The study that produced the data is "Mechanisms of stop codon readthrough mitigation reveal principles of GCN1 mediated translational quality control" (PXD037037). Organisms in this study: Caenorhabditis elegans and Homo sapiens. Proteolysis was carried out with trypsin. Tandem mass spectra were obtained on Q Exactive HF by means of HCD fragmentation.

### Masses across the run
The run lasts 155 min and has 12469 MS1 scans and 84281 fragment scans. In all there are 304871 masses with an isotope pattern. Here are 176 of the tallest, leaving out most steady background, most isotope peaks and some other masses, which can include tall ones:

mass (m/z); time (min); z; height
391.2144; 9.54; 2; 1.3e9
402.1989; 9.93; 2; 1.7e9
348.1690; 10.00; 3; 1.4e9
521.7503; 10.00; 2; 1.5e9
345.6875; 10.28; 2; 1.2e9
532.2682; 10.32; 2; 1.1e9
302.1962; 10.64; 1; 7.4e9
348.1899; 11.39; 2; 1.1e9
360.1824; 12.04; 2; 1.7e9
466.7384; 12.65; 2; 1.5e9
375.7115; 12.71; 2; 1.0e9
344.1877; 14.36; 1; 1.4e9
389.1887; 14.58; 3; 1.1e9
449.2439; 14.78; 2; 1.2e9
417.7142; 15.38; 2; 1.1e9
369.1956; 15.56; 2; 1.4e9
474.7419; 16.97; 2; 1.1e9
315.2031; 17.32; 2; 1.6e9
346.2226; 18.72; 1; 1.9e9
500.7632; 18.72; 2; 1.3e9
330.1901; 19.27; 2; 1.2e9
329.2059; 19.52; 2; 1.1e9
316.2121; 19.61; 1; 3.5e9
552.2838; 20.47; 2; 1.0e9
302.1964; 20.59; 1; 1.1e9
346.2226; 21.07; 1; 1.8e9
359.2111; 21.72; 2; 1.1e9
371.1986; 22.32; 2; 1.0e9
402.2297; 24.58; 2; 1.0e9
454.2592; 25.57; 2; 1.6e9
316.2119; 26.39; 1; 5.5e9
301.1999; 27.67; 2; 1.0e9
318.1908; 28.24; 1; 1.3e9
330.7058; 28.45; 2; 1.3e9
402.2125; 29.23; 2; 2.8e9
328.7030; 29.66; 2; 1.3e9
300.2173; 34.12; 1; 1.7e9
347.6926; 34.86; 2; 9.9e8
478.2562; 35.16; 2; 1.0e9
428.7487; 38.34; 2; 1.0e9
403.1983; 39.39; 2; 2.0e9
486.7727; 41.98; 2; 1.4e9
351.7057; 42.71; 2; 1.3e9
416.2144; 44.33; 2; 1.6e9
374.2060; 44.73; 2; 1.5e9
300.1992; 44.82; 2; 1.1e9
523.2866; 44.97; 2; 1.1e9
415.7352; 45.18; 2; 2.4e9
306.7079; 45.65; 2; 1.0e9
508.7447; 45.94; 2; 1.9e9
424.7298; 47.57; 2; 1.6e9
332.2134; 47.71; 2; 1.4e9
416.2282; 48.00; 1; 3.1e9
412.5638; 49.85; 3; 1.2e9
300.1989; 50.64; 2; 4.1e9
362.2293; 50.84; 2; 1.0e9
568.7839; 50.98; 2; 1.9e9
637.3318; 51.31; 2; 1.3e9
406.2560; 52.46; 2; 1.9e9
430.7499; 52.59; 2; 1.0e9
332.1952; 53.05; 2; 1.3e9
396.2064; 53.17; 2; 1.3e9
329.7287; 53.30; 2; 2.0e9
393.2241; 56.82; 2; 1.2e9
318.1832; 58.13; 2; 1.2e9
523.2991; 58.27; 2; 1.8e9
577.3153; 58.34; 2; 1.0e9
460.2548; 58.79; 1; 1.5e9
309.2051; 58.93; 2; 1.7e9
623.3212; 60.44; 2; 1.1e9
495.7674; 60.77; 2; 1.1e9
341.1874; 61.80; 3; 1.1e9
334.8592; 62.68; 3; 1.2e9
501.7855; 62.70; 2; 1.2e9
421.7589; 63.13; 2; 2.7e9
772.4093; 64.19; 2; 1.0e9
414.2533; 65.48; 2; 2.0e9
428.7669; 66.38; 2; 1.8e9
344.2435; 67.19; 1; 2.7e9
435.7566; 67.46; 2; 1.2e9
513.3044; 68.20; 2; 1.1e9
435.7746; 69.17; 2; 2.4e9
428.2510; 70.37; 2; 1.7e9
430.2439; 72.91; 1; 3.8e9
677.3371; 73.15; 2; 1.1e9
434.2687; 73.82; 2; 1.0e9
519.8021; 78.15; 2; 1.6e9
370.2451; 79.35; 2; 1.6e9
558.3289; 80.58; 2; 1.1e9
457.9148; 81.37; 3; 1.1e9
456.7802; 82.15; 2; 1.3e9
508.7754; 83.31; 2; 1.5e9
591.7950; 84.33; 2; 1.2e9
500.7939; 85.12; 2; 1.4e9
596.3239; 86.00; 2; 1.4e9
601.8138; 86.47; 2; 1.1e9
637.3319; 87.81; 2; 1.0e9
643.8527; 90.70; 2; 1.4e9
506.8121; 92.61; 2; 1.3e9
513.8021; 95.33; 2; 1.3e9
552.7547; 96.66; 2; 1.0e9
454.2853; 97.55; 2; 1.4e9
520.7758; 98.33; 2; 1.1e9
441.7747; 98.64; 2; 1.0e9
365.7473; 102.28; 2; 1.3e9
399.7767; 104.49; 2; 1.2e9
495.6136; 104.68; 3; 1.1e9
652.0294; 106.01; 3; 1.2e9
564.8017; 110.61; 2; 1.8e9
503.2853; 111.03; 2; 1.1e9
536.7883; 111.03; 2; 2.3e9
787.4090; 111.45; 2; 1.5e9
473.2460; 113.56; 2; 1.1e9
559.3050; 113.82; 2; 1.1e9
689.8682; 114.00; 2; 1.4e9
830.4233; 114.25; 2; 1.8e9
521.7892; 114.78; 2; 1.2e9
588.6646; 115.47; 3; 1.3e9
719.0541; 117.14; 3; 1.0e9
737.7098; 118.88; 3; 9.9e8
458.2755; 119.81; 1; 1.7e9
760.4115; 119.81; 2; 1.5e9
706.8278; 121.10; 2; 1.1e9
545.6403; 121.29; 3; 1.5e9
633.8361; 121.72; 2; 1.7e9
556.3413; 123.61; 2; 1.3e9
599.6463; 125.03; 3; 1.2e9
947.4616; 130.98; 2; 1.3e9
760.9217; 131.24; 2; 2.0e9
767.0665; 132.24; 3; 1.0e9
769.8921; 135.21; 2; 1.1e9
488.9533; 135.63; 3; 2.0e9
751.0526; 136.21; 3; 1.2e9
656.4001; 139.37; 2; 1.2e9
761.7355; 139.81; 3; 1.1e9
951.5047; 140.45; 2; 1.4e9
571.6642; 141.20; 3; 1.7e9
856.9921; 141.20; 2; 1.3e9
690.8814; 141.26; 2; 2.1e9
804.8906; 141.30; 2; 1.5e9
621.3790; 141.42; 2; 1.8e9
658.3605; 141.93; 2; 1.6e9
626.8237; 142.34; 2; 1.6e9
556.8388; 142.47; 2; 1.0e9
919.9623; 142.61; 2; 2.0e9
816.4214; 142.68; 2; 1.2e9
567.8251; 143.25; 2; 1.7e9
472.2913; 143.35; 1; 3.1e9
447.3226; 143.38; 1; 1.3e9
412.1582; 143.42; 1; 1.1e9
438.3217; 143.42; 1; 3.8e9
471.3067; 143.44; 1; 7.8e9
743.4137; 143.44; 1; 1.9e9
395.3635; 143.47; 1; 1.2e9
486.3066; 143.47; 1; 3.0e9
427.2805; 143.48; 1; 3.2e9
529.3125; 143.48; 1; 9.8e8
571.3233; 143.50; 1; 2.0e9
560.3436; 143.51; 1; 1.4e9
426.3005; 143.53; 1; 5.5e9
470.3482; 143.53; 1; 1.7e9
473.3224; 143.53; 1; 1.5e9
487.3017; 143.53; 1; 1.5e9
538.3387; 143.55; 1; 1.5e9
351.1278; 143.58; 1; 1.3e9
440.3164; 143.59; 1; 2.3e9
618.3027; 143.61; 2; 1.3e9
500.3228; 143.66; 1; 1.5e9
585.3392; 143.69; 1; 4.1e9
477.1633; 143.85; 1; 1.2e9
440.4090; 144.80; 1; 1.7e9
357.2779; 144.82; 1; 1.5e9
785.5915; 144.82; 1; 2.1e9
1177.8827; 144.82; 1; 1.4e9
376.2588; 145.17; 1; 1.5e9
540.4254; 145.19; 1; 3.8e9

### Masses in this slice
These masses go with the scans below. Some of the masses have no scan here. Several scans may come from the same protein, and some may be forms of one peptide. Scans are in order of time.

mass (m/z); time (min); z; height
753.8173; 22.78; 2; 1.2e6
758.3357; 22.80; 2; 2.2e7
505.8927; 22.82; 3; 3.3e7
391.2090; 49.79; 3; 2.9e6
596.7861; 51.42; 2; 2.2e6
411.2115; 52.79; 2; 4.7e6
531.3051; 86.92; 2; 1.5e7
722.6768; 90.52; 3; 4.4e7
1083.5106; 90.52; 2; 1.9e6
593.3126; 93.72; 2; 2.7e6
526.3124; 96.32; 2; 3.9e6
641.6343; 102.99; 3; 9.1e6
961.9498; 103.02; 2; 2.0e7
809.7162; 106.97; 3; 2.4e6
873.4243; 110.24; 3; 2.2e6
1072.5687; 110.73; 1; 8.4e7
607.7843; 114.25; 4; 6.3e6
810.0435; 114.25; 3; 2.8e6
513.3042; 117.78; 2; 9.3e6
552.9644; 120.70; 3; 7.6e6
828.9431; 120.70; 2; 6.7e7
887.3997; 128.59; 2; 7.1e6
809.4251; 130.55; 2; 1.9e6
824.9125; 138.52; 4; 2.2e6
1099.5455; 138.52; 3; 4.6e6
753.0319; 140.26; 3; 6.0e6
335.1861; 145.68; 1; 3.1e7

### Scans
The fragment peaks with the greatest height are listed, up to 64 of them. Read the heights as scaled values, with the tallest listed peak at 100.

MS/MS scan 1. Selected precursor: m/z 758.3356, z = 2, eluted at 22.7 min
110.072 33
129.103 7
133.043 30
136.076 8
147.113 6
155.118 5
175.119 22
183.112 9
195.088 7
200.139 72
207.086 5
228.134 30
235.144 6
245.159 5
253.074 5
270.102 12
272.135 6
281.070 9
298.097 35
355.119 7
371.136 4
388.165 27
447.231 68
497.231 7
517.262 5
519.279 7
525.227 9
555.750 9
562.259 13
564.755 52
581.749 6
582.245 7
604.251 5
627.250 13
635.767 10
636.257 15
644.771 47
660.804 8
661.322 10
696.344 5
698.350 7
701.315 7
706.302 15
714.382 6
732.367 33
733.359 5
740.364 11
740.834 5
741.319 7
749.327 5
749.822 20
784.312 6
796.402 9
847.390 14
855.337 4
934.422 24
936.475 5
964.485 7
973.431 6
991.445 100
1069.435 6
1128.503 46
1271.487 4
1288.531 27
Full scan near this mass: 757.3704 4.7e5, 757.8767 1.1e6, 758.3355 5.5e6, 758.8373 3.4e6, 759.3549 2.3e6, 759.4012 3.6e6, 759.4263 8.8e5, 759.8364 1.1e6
Possible peptides:
1. NIC[Carbamidomethyl]HGSDAVDSANR - 0.99
Peak assignments: {"991.45": "y10", "200.14": "a2", "447.23": "y4", "564.76": "y11(2+)", "644.77": "y12(2+)", "1128.50": "y11", "298.10": "int. C[Carbamidomethyl]H", "732.37": "y7", "110.07": "imm H", "228.13": "b2", "133.04": "imm C(cam)", "388.17": "b3", "1288.53": "y12", "934.42": "y9", "175.12": "y1", "749.82": "prec-NH3(2+)", "636.26": "y12-NH3(2+)", "847.39": "y8", "562.26": "y5", "270.10": "int. C[Carbamidomethyl]H-CO", "635.77": "y12-H2O(2+)", "661.32": "y6", "555.75": "y11-H2O(2+)", "525.23": "b4", "497.23": "a4", "701.32": "y13(2+)", "355.12": "int. C[Carbamidomethyl]HG", "195.09": "int. HG", "582.25": "b5", "973.43": "y10-H2O", "1069.44": "b10", "784.31": "b7", "272.14": "y2-NH3", "749.33": "prec-H2O(2+)", "371.14": "b3-NH3", "855.34": "b8"}

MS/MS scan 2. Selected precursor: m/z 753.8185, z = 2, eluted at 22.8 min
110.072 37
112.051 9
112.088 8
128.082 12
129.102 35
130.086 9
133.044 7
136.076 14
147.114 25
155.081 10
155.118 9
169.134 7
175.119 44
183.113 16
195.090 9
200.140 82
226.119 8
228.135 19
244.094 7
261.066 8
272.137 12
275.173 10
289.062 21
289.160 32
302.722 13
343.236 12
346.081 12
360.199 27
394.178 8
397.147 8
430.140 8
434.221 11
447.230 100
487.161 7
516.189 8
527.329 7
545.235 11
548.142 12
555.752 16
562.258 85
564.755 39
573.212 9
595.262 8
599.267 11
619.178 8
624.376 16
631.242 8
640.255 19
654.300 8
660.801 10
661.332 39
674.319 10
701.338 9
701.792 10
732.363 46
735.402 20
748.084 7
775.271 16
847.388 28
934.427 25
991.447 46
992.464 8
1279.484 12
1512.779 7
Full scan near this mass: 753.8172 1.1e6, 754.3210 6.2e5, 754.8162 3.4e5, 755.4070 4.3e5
Compared with scan 1, this peptide measures about 9.03 Da lighter. The peaks in common include that scan's y4, y5, y6, y7, y8, y9, y10 and y11(2+). Shifted by that mass, divided by the ion's charge: that scan's b4 to 516.19, b5 to 573.21, b7 to 775.27, y12 to 1279.48, y12(2+) to 640.26.
Possible peptides:
1. NIC[Trioxidation]HGSDAVDSANR - 0.90
Peak assignments: {"447.23": "y4", "562.26": "y5", "200.14": "a2", "732.36": "y7", "991.45": "y10", "175.12": "y1", "661.33": "y6", "564.76": "y11(2+)", "110.07": "imm H", "289.16": "y2", "847.39": "y8", "360.20": "y3", "934.43": "y9", "289.06": "int. C[Trioxidation]H", "228.14": "b2", "640.26": "y12(2+)", "555.75": "y11-H2O(2+)", "775.27": "b7", "272.14": "y2-NH3", "1279.48": "y12", "346.08": "int. C[Trioxidation]HG", "545.24": "y5-NH3", "573.21": "b5", "195.09": "int. HG", "261.07": "int. C[Trioxidation]H-CO", "516.19": "b4", "112.09": "imm R-NH3", "397.15": "int. HGSD", "631.24": "y12-H2O(2+)"}

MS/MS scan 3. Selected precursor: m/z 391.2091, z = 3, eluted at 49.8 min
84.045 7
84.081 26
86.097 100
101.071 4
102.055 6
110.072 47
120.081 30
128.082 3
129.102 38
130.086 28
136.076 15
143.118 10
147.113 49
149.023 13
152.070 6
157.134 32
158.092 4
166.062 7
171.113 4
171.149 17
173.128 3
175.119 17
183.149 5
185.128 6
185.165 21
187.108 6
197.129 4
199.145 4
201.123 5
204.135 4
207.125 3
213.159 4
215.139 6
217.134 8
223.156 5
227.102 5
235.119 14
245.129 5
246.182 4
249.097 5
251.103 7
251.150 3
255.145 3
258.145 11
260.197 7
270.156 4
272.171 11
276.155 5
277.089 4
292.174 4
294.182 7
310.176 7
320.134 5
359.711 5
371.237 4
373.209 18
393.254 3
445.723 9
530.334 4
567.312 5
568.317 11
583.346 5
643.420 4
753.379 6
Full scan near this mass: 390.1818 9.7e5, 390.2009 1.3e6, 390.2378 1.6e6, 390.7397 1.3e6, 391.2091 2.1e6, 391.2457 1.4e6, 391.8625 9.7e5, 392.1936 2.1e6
Possible peptides:
1. ALPHYNESLK - 0.98
Peak assignments: {"86.10": "imm L/I", "147.11": "y1", "110.07": "imm H", "129.10": "y1-H2O", "157.13": "a2", "130.09": "y1-NH3", "84.08": "imm K-NH3", "136.08": "imm Y", "235.12": "int. PH", "445.72": "y7(2+)", "84.05": "imm E-H2O", "260.20": "y2", "185.13": "b2", "102.06": "imm E", "753.38": "y6", "201.12": "int. SL", "173.13": "int. SL-CO", "207.13": "int. PH-CO"}

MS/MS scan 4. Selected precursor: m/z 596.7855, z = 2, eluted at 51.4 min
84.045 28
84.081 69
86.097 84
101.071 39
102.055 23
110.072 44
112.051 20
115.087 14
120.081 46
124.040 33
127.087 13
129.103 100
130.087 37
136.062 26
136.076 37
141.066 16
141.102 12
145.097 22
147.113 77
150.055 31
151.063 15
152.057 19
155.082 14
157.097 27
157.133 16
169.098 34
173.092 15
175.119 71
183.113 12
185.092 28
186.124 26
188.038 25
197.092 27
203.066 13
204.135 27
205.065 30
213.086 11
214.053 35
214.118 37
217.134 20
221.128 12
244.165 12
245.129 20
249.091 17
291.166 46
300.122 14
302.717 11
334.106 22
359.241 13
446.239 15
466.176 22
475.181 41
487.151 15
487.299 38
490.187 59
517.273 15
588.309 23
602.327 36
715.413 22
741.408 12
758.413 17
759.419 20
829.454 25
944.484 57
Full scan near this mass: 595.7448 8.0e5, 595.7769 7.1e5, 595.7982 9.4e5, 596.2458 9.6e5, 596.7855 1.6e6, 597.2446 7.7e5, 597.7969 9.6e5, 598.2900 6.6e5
Possible peptides:
1. TM[Oxidation]DNLDQAIR - 0.99
Peak assignments: {"86.10": "imm L/I", "175.12": "y1", "944.48": "y8", "101.07": "imm Q", "487.30": "y4", "602.33": "y5", "84.05": "imm Q-NH3", "185.09": "b2-CH4SO", "829.45": "y7", "715.41": "y6", "249.09": "b2", "300.12": "b3-CH4SO", "359.24": "y3"}

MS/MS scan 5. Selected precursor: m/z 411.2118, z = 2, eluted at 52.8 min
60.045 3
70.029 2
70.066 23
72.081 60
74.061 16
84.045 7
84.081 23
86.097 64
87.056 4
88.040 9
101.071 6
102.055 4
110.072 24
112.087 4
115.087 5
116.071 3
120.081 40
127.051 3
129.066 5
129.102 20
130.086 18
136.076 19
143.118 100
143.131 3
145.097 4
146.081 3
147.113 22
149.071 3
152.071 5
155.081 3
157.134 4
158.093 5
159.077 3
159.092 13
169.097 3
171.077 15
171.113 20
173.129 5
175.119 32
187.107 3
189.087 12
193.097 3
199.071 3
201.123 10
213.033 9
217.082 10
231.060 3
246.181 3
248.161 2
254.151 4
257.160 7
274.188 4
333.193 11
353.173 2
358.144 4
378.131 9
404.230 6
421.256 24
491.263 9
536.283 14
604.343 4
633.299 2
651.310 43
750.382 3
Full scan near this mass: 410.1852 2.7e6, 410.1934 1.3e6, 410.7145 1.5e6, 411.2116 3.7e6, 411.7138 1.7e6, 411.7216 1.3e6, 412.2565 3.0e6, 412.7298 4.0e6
Possible peptides:
1. TDISAWK via the M+1 peak - 0.80
2. none of these - 0.20
Peak assignments: {"86.10": "imm L/I", "84.08": "imm K-NH3", "147.11": "y1", "129.10": "y1-H2O", "130.09": "y1-NH3", "74.06": "a1", "159.09": "imm W", "189.09": "a2", "333.19": "y2", "217.08": "b2", "88.04": "imm D", "491.26": "y4", "404.23": "y3", "604.34": "y5", "60.05": "imm S", "199.07": "b2-H2O"}

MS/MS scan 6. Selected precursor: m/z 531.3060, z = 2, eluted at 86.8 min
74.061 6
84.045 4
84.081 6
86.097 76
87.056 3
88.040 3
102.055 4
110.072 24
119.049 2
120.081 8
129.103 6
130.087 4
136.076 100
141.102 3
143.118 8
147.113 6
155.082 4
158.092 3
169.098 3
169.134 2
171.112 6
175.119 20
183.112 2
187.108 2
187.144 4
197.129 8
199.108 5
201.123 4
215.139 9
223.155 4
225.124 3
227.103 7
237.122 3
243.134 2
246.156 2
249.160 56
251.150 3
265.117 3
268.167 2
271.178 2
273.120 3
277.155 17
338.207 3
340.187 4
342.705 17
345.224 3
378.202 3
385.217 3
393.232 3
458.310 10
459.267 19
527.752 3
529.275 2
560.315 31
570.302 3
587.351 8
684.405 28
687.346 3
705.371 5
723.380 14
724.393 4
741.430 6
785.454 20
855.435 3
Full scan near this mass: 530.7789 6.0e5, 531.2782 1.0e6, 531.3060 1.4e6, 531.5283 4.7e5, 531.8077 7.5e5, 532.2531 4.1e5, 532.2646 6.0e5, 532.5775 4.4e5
Possible peptides:
1. YITPEIVAR - 0.99
Peak assignments: {"136.08": "imm Y", "86.10": "imm L/I", "249.16": "a2", "684.41": "y6", "785.45": "y7", "175.12": "y1", "277.16": "b2", "342.71": "y6(2+)", "458.31": "y4", "215.14": "int. IT", "197.13": "int. IT-H2O", "143.12": "int. VA-CO", "587.35": "y5", "227.10": "int. PE", "74.06": "imm T", "171.11": "int. VA", "199.11": "int. TP", "84.05": "imm E-H2O", "340.19": "int. PEI", "102.06": "imm E", "187.14": "int. IT-CO", "345.22": "y3", "393.23": "y7(2+)", "378.20": "b3", "158.09": "y1-NH3", "225.12": "int. EI-H2O", "246.16": "y2", "243.13": "int. EI"}

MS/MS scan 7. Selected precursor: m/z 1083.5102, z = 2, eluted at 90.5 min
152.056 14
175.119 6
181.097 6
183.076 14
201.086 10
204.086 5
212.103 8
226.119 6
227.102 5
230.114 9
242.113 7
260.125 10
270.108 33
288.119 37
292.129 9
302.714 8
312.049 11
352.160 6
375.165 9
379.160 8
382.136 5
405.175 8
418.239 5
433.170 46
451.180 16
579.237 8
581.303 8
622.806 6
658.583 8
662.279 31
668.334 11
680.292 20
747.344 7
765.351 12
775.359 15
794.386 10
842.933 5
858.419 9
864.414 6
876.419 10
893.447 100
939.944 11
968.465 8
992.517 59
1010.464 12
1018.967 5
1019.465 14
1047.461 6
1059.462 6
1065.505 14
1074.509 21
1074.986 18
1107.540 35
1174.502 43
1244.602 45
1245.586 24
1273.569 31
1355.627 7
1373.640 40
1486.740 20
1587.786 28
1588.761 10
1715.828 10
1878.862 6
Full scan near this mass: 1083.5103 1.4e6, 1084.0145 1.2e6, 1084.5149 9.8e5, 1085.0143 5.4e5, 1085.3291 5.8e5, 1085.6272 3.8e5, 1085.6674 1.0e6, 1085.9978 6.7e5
Possible peptides:
1. [Acetyl]-SASYQTIEHDVPQSYRDK - 0.99
Peak assignments: {"893.45": "y7", "992.52": "y8", "433.17": "b4-H2O", "1244.60": "y10", "1174.50": "b10", "1373.64": "y11", "288.12": "b3", "1107.54": "y9", "270.11": "b3-H2O", "662.28": "b6-H2O", "1273.57": "b11", "1587.79": "y13", "1074.51": "prec-H2O(2+)", "1486.74": "y12", "680.29": "b6", "1074.99": "prec-NH3(2+)", "451.18": "b4", "775.36": "b7-H2O", "183.08": "b2-H2O", "1010.46": "b17(2+)", "668.33": "y5", "939.94": "y15(2+)", "794.39": "y13(2+)", "1715.83": "y14", "260.13": "a3", "876.42": "y7-NH3", "201.09": "b2", "292.13": "int. YQ", "858.42": "y14(2+)", "230.11": "int. QT", "212.10": "int. QT-H2O", "579.24": "b5", "379.16": "int. SYQ", "581.30": "y4", "1355.63": "y11-H2O", "747.34": "int. PQSYRD", "1059.46": "b9", "226.12": "int. PQ", "1878.86": "y15", "352.16": "int. HDV", "622.81": "y10(2+)", "418.24": "y3", "382.14": "int. EHD", "1018.97": "y17(2+)"}

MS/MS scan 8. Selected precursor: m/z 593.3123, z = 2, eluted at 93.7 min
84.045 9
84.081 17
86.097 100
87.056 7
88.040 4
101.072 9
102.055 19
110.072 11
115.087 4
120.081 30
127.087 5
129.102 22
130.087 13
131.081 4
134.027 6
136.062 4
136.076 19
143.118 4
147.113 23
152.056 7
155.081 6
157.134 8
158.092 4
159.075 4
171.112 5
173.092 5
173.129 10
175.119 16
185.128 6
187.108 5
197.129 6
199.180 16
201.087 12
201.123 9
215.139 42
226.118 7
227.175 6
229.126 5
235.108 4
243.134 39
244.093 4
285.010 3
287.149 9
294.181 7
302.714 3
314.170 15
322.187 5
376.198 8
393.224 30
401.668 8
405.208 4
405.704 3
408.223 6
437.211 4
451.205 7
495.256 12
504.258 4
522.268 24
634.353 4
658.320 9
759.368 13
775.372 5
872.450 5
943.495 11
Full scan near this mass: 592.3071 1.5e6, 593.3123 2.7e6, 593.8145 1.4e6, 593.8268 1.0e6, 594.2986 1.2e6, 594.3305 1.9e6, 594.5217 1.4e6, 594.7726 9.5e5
Possible peptides:
1. LEALTYSNFK - 0.99
Peak assignments: {"86.10": "imm L/I", "215.14": "a2", "243.13": "b2", "120.08": "imm F", "147.11": "y1", "129.10": "y1-H2O", "136.08": "imm Y", "102.06": "imm E", "84.08": "imm K-NH3", "314.17": "b3", "759.37": "y6", "130.09": "y1-NH3", "495.26": "y4", "201.09": "int. EA", "943.50": "y8", "84.05": "imm E-H2O", "658.32": "y5", "157.13": "int. AL-CO", "294.18": "y2", "87.06": "imm N", "185.13": "int. AL", "408.22": "y3", "173.09": "int. EA-CO", "872.45": "y7"}

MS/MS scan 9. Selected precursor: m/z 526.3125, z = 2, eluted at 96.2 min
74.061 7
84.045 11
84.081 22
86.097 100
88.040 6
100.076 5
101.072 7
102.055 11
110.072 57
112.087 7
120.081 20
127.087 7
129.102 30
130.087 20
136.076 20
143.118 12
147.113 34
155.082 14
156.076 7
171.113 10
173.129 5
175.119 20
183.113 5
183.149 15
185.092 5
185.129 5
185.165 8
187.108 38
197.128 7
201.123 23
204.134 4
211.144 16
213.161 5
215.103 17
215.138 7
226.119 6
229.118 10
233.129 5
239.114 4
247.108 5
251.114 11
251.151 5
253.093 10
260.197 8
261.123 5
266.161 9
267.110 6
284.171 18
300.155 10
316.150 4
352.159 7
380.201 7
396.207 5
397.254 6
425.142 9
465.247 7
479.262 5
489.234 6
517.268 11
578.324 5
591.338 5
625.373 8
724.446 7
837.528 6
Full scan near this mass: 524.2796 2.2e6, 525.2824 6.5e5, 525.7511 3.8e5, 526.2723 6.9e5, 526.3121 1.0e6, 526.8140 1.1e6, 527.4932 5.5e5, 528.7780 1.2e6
Possible peptides:
1. DVIVHDLLK - 0.98
Peak assignments: {"86.10": "imm L/I", "110.07": "imm H", "187.11": "a2", "147.11": "y1", "129.10": "y1-H2O", "84.08": "imm K-NH3", "130.09": "y1-NH3", "215.10": "b2", "260.20": "y2", "625.37": "y5", "465.25": "int. IVHD", "724.45": "y6", "88.04": "a1", "837.53": "y7", "479.26": "int. HDLL"}

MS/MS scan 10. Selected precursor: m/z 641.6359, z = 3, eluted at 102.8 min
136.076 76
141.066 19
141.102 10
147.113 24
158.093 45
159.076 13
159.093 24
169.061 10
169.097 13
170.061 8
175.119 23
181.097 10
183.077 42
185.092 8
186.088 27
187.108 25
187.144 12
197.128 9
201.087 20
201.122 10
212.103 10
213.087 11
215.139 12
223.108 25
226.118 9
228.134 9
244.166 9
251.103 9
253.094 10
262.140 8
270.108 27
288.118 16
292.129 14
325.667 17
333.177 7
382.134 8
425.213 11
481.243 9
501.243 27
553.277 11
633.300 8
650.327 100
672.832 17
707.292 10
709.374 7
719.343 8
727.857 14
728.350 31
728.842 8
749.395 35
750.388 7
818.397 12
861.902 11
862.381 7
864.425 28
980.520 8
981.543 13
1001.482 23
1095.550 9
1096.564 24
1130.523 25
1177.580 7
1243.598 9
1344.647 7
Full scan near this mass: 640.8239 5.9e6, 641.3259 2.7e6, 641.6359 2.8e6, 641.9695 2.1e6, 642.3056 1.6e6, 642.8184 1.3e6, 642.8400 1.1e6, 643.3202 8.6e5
Against scan 7, the neutral mass is about 243.12 Da lighter. Shared peaks include scan 7's b2 and b3. Moved by the same mass: scan 7's y3 to 175.12 (y1 here), y5 to 425.21 (y3 here), y7 to 650.33 (y5 here), y8 to 749.40 (y6 here), y9 to 864.43 (y7 here).
Possible peptides:
1. [Acetyl]-SASYQTIEHDVPQSYR - 0.99
Peak assignments: {"650.33": "y5", "136.08": "imm Y", "158.09": "y1-NH3", "183.08": "b2-H2O", "749.40": "y6", "728.35": "y12-NH3(2+)", "864.43": "y7", "270.11": "b3-H2O", "501.24": "y8(2+)", "1130.52": "y9", "223.11": "int. SY-CO", "1001.48": "y8", "175.12": "y1", "201.09": "b2", "141.07": "int. AS-H2O", "325.67": "y5(2+)", "672.83": "y11(2+)", "288.12": "b3", "727.86": "y12-H2O(2+)", "292.13": "int. YQ", "159.08": "int. AS", "187.14": "int. TI-CO", "818.40": "y13(2+)", "215.14": "int. TI", "861.90": "y14(2+)", "425.21": "y3", "553.28": "y4", "253.09": "int. HD", "197.13": "int. VP", "251.10": "int. SY", "226.12": "int. PQ", "481.24": "int. TIEH", "1243.60": "y10", "382.13": "int. EHD", "633.30": "y5-NH3", "1344.65": "y11"}

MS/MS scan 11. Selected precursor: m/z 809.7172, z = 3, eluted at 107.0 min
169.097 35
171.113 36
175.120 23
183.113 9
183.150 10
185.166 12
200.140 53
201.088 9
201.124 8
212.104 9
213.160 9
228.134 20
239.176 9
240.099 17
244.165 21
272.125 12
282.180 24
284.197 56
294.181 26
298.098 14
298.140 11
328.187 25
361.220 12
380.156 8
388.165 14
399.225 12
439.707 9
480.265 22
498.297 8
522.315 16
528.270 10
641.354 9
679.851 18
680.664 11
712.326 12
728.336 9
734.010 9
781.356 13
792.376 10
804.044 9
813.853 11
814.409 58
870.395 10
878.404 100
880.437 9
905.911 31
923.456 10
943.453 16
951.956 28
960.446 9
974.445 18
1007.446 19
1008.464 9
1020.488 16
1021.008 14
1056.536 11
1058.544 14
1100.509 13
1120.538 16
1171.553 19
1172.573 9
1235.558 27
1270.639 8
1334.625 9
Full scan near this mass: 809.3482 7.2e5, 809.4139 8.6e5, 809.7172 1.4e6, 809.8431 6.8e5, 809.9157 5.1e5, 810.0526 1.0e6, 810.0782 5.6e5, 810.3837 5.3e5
Compared with scan 1, the neutral mass is about 911.47 Da heavier. The peaks in common include that scan's b2 and b3. Moved by the same mass, divided by the ion's charge: scan 1's y11(2+) to 1020.49 (y18(2+) here), y12(2+) to 1100.51 (y19(2+) here).
Possible peptides:
1. NIC[Carbamidomethyl]HGSDAVDSANREIAHWFK - 0.99
Peak assignments: {"200.14": "a2", "905.91": "b17(2+)", "951.96": "y17(2+)", "294.18": "y2", "480.27": "y3", "228.13": "b2", "679.85": "y11(2+)", "974.45": "b18(2+)", "943.45": "y17-NH3(2+)", "1020.49": "y18(2+)", "388.17": "b3", "1100.51": "y19(2+)", "813.85": "b15(2+)", "680.66": "y18(3+)", "923.46": "y16(2+)", "870.40": "b16(2+)", "804.04": "prec-NH3(3+)", "734.01": "y19(3+)"}
Likely co-fragmented peptide: AVLVDLEPGTM[Oxidation]DSVR, 2+, precursor 809.41. Ions: b2 171.11, y1 175.12, b3 284.20, y3 361.22, b5 498.30, y7 781.36, y8 878.40, y9 1007.45, y10 1120.54, y11 1235.56, y12 1334.63

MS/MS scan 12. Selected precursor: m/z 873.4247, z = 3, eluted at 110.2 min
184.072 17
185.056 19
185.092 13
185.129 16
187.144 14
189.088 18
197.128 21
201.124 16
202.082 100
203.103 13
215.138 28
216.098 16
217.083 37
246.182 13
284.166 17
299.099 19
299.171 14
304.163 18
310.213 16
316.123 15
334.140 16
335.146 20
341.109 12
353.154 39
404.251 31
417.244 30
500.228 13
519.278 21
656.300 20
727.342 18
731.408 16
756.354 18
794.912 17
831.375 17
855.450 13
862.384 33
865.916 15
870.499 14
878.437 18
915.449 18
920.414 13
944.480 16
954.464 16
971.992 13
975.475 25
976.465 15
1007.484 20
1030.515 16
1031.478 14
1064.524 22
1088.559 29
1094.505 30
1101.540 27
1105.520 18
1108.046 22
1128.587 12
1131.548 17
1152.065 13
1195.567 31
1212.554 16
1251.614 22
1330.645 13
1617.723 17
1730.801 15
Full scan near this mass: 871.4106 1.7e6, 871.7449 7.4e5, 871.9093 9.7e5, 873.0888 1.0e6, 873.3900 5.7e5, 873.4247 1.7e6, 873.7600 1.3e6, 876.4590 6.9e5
Possible peptides:
1. SNNSSGGALVLDNHYLINNDDGTVK via the M+1 peak - 0.99
Peak assignments: {"202.08": "b2", "862.38": "y8", "404.25": "y4", "1088.56": "y10", "975.48": "y9", "1251.61": "y11", "1064.52": "y20(2+)", "1108.05": "y21(2+)", "519.28": "y5", "185.06": "b2-NH3", "299.10": "b3-NH3", "878.44": "b17(2+)", "915.45": "y16(2+)", "756.35": "b15-H2O(2+)", "1617.72": "y14", "184.07": "b2-H2O", "201.12": "int. TV", "1212.55": "b13-NH3", "185.13": "int. AL", "1730.80": "y15", "316.12": "b3", "865.92": "y15(2+)", "299.17": "int. GGAL", "246.18": "y2", "971.99": "y17(2+)"}

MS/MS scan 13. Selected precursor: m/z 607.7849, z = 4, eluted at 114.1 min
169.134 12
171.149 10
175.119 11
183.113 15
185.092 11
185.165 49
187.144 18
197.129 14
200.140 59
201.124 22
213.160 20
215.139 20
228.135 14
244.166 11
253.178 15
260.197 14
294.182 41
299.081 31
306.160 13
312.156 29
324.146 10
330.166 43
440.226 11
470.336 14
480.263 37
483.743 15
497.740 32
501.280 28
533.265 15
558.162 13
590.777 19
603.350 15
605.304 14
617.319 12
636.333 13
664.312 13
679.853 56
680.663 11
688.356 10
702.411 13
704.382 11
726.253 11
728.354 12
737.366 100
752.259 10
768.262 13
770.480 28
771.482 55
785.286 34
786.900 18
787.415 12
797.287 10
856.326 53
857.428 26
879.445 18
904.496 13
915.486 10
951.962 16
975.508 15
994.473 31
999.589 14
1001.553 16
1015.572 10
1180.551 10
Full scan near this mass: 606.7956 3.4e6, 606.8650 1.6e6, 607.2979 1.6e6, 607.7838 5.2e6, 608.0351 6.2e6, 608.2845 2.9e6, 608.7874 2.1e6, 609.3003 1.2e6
Relative to scan 11, this peptide measures about 0.98 Da heavier. Shared peaks include scan 11's y2, y3, y11(2+), y17(2+) and y18(3+).
Possible peptides:
1. N[Deamidated]IC[Carbamidomethyl]HGSDAVDSANREIAHWFK - 0.90
Peak assignments: {"737.37": "y12(2+)", "679.85": "y11(2+)", "856.33": "b8", "294.18": "y2", "480.26": "y3", "785.29": "b7", "201.12": "a2", "786.90": "y13(2+)", "951.96": "y17(2+)", "636.33": "y10(2+)", "768.26": "b7-NH3", "617.32": "y4", "728.35": "y12-H2O(2+)", "680.66": "y18(3+)", "688.36": "y5"}

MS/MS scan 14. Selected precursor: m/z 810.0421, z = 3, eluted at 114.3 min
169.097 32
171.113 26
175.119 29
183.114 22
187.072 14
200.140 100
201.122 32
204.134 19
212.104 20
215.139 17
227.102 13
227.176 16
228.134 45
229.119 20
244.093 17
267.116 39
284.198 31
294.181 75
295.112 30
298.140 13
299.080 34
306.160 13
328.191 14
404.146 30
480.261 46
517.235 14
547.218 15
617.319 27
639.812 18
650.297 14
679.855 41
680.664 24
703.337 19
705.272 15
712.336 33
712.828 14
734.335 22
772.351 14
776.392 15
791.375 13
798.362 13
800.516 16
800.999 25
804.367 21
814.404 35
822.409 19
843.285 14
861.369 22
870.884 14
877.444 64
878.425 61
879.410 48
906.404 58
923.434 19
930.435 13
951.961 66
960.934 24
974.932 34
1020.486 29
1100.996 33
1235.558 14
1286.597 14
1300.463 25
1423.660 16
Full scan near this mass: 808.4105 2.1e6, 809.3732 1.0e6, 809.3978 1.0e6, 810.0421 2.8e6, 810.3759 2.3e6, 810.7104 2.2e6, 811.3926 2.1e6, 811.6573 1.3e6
Same neutral mass as scan 13, in a different charge state and at about the same time. Recurring here: scan 13's y2, y3, y4, y11(2+), y17(2+) and y18(3+).
Possible peptides:
1. N[Deamidated]IC[Carbamidomethyl]HGSDAVDSANREIAHWFK - 0.90
Peak assignments: {"294.18": "y2", "951.96": "y17(2+)", "906.40": "b17(2+)", "480.26": "y3", "679.86": "y11(2+)", "974.93": "b18(2+)", "201.12": "a2", "1020.49": "y18(2+)", "617.32": "y4", "680.66": "y18(3+)", "804.37": "prec-NH3(3+)", "229.12": "b2", "870.88": "b16(2+)"}

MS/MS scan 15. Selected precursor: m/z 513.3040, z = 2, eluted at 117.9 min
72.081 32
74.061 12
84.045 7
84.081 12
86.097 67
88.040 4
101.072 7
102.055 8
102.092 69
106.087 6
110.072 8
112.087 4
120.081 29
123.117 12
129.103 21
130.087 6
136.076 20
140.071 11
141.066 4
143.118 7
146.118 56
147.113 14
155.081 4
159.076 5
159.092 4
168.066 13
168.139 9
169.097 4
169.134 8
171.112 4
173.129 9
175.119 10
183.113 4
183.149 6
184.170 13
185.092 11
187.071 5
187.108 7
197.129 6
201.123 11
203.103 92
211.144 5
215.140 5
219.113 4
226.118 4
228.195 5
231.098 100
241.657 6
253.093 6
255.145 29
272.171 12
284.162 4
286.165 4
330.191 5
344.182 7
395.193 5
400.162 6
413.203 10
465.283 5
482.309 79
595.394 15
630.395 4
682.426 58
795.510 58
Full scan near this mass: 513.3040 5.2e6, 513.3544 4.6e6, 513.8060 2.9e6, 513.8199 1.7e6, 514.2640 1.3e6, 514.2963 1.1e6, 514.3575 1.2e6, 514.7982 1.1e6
Possible peptides:
1. TELSLPLPR - 0.99
Peak assignments: {"231.10": "b2", "203.10": "a2", "482.31": "y4", "86.10": "imm L/I", "795.51": "y7", "682.43": "y6", "255.15": "y2-NH3", "595.39": "y5", "74.06": "a1", "272.17": "y2", "201.12": "int. LS", "413.20": "b4-H2O", "175.12": "y1", "173.13": "int. LS-CO", "102.06": "imm E", "344.18": "b3", "84.05": "imm E-H2O", "183.15": "int. LP-CO", "241.66": "y4(2+)", "465.28": "y4-NH3", "211.14": "int. LP", "183.11": "int. LS-H2O", "112.09": "imm R-NH3"}

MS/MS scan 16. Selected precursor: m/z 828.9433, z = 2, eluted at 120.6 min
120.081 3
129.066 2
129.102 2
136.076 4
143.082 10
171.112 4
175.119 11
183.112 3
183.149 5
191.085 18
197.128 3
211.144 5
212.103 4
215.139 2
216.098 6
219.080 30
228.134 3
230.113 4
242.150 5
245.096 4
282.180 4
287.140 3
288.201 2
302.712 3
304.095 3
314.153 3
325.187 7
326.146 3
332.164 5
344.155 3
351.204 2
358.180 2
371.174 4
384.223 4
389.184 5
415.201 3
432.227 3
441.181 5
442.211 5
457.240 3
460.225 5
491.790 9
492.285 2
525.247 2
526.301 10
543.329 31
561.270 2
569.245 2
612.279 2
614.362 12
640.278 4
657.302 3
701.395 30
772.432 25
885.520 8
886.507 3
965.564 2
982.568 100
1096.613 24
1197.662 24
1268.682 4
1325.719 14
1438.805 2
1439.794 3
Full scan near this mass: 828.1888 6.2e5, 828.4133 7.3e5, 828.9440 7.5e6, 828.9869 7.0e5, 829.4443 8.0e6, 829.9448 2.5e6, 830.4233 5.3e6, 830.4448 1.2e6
Possible peptides:
1. SMLGATNPLASAPGTIR - 0.99
Peak assignments: {"982.57": "y10", "543.33": "y5", "219.08": "b2", "701.40": "y7", "772.43": "y8", "1096.61": "y11", "1197.66": "y12", "191.09": "a2", "1325.72": "y14", "614.36": "y6", "175.12": "y1", "526.30": "y5-NH3", "491.79": "y10(2+)", "885.52": "y9", "325.19": "int. NPL", "216.10": "int. TN", "460.23": "b5", "389.18": "b4", "211.14": "int. PL", "332.16": "b3", "183.15": "int. PL-CO", "242.15": "int. LGA", "442.21": "b5-H2O", "230.11": "int. GAT", "212.10": "int. NP", "371.17": "b4-H2O", "282.18": "int. PLA", "171.11": "int. LG", "344.16": "int. GATN", "657.30": "b7-H2O", "432.23": "a5", "314.15": "b3-H2O", "197.13": "int. TI-H2O", "1438.81": "y15", "215.14": "int. TI", "561.27": "b6", "129.07": "int. GA", "288.20": "y2"}

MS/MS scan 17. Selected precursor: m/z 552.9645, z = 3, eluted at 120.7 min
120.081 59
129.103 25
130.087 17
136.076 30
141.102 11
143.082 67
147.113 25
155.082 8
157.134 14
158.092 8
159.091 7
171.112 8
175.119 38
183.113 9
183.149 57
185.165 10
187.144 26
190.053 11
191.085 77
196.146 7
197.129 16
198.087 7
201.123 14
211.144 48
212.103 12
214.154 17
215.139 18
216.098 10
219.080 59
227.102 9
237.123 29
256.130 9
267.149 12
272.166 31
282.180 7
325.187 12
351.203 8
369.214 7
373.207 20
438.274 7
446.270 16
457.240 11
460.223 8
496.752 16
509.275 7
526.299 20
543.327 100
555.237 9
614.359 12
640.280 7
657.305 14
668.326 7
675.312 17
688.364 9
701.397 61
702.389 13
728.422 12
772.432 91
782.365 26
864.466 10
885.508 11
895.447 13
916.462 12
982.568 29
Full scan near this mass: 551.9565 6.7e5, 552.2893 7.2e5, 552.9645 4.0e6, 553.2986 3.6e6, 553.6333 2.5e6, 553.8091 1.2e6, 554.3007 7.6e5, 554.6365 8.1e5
Same neutral mass as scan 16, in a different charge state and at about the same time. Recurring here: scan 16's b5, y1, y5, y6, y7, y8, y9 and y10.
Possible peptides:
1. SMLGATNPLASAPGTIR - 0.99
Peak assignments: {"543.33": "y5", "772.43": "y8", "191.09": "a2", "701.40": "y7", "219.08": "b2", "183.15": "int. PL-CO", "211.14": "int. PL", "175.12": "y1", "272.17": "y5(2+)", "982.57": "y10", "187.14": "int. TI-CO", "526.30": "y5-NH3", "215.14": "int. TI", "675.31": "b7", "446.27": "y4", "197.13": "int. TI-H2O", "657.31": "b7-H2O", "325.19": "int. NPL", "212.10": "int. NP", "614.36": "y6", "885.51": "y9", "216.10": "int. TN", "256.13": "int. SAP", "158.09": "y1-NH3", "171.11": "int. LG", "351.20": "y7(2+)", "155.08": "int. PG", "460.22": "b5", "369.21": "int. PLAS", "198.09": "int. TN-H2O", "282.18": "int. PLA"}

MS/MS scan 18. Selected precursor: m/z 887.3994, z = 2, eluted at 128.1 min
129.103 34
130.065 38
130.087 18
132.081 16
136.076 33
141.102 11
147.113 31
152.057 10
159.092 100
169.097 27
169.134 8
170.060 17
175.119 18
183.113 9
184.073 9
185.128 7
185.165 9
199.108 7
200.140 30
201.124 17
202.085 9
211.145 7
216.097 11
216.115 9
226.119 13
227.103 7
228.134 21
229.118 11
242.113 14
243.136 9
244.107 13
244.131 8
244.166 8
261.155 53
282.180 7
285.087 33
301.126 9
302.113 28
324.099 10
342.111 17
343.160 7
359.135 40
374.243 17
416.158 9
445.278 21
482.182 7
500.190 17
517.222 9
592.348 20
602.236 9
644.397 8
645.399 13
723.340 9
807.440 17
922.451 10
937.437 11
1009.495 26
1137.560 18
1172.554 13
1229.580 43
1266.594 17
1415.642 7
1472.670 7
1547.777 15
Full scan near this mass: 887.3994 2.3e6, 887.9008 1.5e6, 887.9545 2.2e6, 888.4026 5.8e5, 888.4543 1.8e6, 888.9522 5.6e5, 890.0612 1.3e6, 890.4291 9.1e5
Possible peptides:
1. WN[Deamidated]GWGYSDSQFAINK - 0.98
Peak assignments: {"159.09": "imm W", "261.16": "y2", "1229.58": "y11", "359.14": "b3", "129.10": "y1-H2O", "136.08": "imm Y", "285.09": "b2-NH3", "147.11": "y1", "200.14": "int. IN-CO", "302.11": "b2", "1009.50": "y9", "228.13": "int. IN", "445.28": "y4", "592.35": "y5", "130.09": "y1-NH3", "807.44": "y7", "342.11": "b3-NH3", "374.24": "y3", "1172.55": "y10", "244.11": "int. GW", "216.10": "int. SQ", "922.45": "y8", "416.16": "int. N[Deamidated]GWG", "602.24": "b5", "216.12": "int. GW-CO", "244.13": "y2-NH3", "1472.67": "y13", "1415.64": "y12", "185.13": "int. AI"}

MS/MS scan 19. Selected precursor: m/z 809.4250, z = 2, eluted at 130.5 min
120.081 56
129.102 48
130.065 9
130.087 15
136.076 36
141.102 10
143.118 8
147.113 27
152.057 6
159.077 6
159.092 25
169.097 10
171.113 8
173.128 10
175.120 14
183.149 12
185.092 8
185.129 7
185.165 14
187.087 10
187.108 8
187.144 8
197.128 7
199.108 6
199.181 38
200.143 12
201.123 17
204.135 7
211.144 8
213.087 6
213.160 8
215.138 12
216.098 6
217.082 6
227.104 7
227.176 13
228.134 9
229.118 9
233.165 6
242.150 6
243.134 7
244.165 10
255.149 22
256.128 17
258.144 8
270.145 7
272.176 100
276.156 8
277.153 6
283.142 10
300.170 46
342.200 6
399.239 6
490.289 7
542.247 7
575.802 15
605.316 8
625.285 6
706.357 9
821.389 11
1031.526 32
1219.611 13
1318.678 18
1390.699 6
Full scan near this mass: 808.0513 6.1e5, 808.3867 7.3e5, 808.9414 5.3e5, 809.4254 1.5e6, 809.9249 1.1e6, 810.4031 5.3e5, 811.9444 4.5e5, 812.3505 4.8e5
Possible peptides:
1. WIVSTPIDTDTIEK - 0.99
Peak assignments: {"272.18": "a2", "129.10": "y1-H2O", "300.17": "b2", "1031.53": "y9", "147.11": "y1", "159.09": "imm W", "1318.68": "y12", "130.09": "y1-NH3", "1219.61": "y11", "821.39": "y7", "706.36": "y6", "258.14": "y2-H2O", "276.16": "y2", "605.32": "y5", "542.25": "int. PIDTD", "490.29": "y4", "399.24": "b3"}

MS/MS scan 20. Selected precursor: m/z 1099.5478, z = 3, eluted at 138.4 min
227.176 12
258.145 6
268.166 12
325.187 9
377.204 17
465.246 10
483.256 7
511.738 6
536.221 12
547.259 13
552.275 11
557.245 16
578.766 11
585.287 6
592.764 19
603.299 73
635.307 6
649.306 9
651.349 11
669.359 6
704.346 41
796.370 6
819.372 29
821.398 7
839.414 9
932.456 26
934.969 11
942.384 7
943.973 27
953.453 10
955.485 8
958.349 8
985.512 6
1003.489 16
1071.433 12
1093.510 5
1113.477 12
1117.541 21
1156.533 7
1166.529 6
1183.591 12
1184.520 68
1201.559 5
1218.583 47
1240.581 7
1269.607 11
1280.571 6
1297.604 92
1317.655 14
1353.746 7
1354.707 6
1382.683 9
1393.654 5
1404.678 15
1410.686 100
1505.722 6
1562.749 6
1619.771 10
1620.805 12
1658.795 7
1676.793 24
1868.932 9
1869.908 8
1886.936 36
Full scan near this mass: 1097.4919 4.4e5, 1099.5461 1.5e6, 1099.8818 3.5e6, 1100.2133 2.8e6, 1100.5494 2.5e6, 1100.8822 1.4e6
Possible peptides:
1. IIEGAMSHNC[Carbamidomethyl]AIIPIGGGTSVTNALDTPETEK - 0.99
Peak assignments: {"1410.69": "b13", "1297.60": "b12", "603.30": "y5", "1184.52": "b11", "1218.58": "y11", "704.35": "y6", "1886.94": "y19", "819.37": "y7", "943.97": "y19(2+)", "932.46": "y8", "1676.79": "y17", "1117.54": "y10", "592.76": "b11(2+)", "377.20": "y3", "557.25": "b10(2+)", "1003.49": "y9", "1404.68": "y13", "1317.66": "y12", "1113.48": "b10", "227.18": "b2", "268.17": "int. PIG", "1269.61": "a12", "934.97": "y19-H2O(2+)", "1619.77": "y16", "953.45": "b9", "1382.68": "a13", "1868.93": "y19-H2O", "839.41": "b8", "325.19": "int. PIGG", "649.31": "b12(2+)", "1869.91": "y19-NH3", "483.26": "int. PIGGGT", "821.40": "b8-H2O", "1658.80": "y17-H2O", "1562.75": "y15", "1505.72": "y14", "1280.57": "b12-NH3", "258.15": "y2-H2O", "585.29": "y5-H2O", "1201.56": "y11-NH3", "1393.65": "b13-NH3"}

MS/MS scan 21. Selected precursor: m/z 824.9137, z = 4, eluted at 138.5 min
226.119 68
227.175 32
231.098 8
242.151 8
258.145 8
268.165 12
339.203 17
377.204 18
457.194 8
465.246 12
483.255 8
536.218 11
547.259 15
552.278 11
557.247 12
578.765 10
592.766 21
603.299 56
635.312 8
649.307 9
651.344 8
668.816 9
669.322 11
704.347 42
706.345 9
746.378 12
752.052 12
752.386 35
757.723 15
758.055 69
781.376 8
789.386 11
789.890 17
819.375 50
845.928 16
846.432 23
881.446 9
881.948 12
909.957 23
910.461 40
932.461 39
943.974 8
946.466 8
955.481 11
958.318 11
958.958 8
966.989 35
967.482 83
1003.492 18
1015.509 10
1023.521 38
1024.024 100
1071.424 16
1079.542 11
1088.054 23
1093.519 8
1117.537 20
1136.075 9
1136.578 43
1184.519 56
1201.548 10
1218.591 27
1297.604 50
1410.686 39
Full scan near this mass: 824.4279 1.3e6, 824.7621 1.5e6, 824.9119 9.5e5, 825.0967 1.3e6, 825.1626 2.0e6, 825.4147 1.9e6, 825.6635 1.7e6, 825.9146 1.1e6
Same neutral mass as scan 20, at another charge and at about the same time. Shared peaks include that scan's y5, y6, y7, y8, y9, y10, y11 and y19(2+).
Possible peptides:
1. IIEGAMSHNC[Carbamidomethyl]AIIPIGGGTSVTNALDTPETEK - 0.90
Peak assignments: {"603.30": "y5", "1184.52": "b11", "819.38": "y7", "1297.60": "b12", "704.35": "y6", "932.46": "y8", "1410.69": "b13", "227.18": "b2", "1218.59": "y11", "592.77": "b11(2+)", "1117.54": "y10", "1003.49": "y9", "377.20": "y3", "557.25": "b10(2+)", "268.17": "int. PIG", "1201.55": "y11-NH3", "649.31": "b12(2+)", "943.97": "y19(2+)", "483.26": "int. PIGGGT", "457.19": "int. PETE", "258.15": "y2-H2O"}

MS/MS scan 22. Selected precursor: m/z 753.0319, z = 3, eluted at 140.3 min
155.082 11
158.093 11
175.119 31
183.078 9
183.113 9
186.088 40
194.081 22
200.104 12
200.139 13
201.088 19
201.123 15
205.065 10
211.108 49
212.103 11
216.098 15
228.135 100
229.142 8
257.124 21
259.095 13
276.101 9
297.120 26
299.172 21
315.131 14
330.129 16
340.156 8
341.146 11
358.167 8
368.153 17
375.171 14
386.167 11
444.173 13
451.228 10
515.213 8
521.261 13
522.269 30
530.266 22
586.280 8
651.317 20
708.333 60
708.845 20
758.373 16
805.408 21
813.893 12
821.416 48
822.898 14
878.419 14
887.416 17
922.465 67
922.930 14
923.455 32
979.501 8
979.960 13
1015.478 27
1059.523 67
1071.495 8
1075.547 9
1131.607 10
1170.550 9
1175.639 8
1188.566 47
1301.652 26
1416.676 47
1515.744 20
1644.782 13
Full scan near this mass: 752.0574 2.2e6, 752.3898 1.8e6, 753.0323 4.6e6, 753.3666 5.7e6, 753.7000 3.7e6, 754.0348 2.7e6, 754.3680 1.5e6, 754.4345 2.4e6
Possible peptides:
1. VQANAEEVDLEHTLGEAFER - 0.99
Peak assignments: {"228.14": "b2", "1059.52": "y9", "922.47": "y8", "708.33": "y6", "211.11": "b2-NH3", "821.42": "y7", "1188.57": "y10", "1416.68": "y12", "186.09": "int. AN", "175.12": "y1", "522.27": "y4", "1015.48": "y18(2+)", "297.12": "int. NAE-H2O", "1301.65": "y11", "530.27": "y9(2+)", "299.17": "b3", "257.12": "int. ANA", "1515.74": "y13", "708.85": "y12(2+)", "651.32": "y5", "201.09": "int. AE", "887.42": "y15(2+)", "330.13": "int. AEE", "758.37": "y13(2+)", "922.93": "y16(2+)", "822.90": "y14(2+)", "315.13": "int. NAE", "878.42": "y15-H2O(2+)", "521.26": "y9-H2O(2+)", "259.10": "int. EE", "979.96": "y17(2+)", "444.17": "int. NAEE", "200.14": "a2", "1644.78": "y14", "200.10": "int. QA", "813.89": "y14-H2O(2+)", "386.17": "int. ANAE", "158.09": "y1-NH3", "451.23": "y3", "1170.55": "y10-H2O", "183.08": "int. AE-H2O", "586.28": "y10-NH3(2+)"}

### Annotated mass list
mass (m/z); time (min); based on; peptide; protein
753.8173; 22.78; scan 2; NIC[Trioxidation]HGSDAVDSANR; ndk-1
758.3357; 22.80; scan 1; NIC[Carbamidomethyl]HGSDAVDSANR; ndk-1
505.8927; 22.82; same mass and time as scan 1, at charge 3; NIC[Carbamidomethyl]HGSDAVDSANR; ndk-1
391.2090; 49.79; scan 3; ALPHYNESLK; coa-1
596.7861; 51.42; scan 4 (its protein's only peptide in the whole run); TM[Oxidation]DNLDQAIR; ZK637.12 (rests on one peptide)
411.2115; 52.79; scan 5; TDISAWK via the M+1 peak (uncertain); ATP-dependent RNA helicase (P91340), if the peptide is right
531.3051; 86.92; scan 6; YITPEIVAR; ATP-dependent RNA helicase (P91340)
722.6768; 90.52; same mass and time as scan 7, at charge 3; [Acetyl]-SASYQTIEHDVPQSYRDK; ads-1
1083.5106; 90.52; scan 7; [Acetyl]-SASYQTIEHDVPQSYRDK; ads-1
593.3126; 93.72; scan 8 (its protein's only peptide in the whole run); LEALTYSNFK; dao-4 (rests on one peptide)
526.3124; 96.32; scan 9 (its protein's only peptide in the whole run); DVIVHDLLK; TransThyretin-Related family domain (Q20093) (rests on one peptide)
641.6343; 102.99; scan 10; [Acetyl]-SASYQTIEHDVPQSYR; ads-1
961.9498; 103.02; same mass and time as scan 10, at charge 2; [Acetyl]-SASYQTIEHDVPQSYR; ads-1
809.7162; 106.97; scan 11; NIC[Carbamidomethyl]HGSDAVDSANREIAHWFK; ndk-1
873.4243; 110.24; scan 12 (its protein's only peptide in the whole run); SNNSSGGALVLDNHYLINNDDGTVK via the M+1 peak; ZK637.12 (rests on one peptide)
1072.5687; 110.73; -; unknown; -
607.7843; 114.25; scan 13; N[Deamidated]IC[Carbamidomethyl]HGSDAVDSANREIAHWFK; ndk-1
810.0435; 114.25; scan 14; N[Deamidated]IC[Carbamidomethyl]HGSDAVDSANREIAHWFK; ndk-1
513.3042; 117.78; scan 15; TELSLPLPR; ATP-dependent RNA helicase (P91340)
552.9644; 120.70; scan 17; SMLGATNPLASAPGTIR; ndk-1
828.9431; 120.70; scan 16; SMLGATNPLASAPGTIR; ndk-1
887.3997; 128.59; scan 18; WN[Deamidated]GWGYSDSQFAINK; ads-1
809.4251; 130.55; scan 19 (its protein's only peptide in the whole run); WIVSTPIDTDTIEK; rbg-2 (rests on one peptide)
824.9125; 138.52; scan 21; IIEGAMSHNC[Carbamidomethyl]AIIPIGGGTSVTNALDTPETEK; ads-1
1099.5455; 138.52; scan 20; IIEGAMSHNC[Carbamidomethyl]AIIPIGGGTSVTNALDTPETEK; ads-1
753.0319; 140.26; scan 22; VQANAEEVDLEHTLGEAFER; daf-18
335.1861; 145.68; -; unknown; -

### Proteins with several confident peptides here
- Scans 1, 2, 11, 13, 14, 16 and 17: 3 peptides of Nucleoside diphosphate kinase (ndk-1, Q93576). These scans cover residues 89-105 and 115-135 of its 153 residues.
- Scans 4 and 12: 2 peptides of Uncharacterized protein ZK637.12 (ZK637.12, P34658). These scans cover residues 12-21 and 165-189 of its 246 residues.
- Scans 6 and 15: 2 peptides of ATP-dependent RNA helicase (CELE_F55F8.2, P91340). These scans cover residues 648-656 and 667-675 of its 746 residues. Scan 5 may belong here too.
- Scans 7, 10, 18, 20 and 21: 4 peptides of Alkyldihydroxyacetonephosphate synthase (ads-1, O45218). These scans cover residues 2-19, 23-37 and 150-181 of its 597 residues.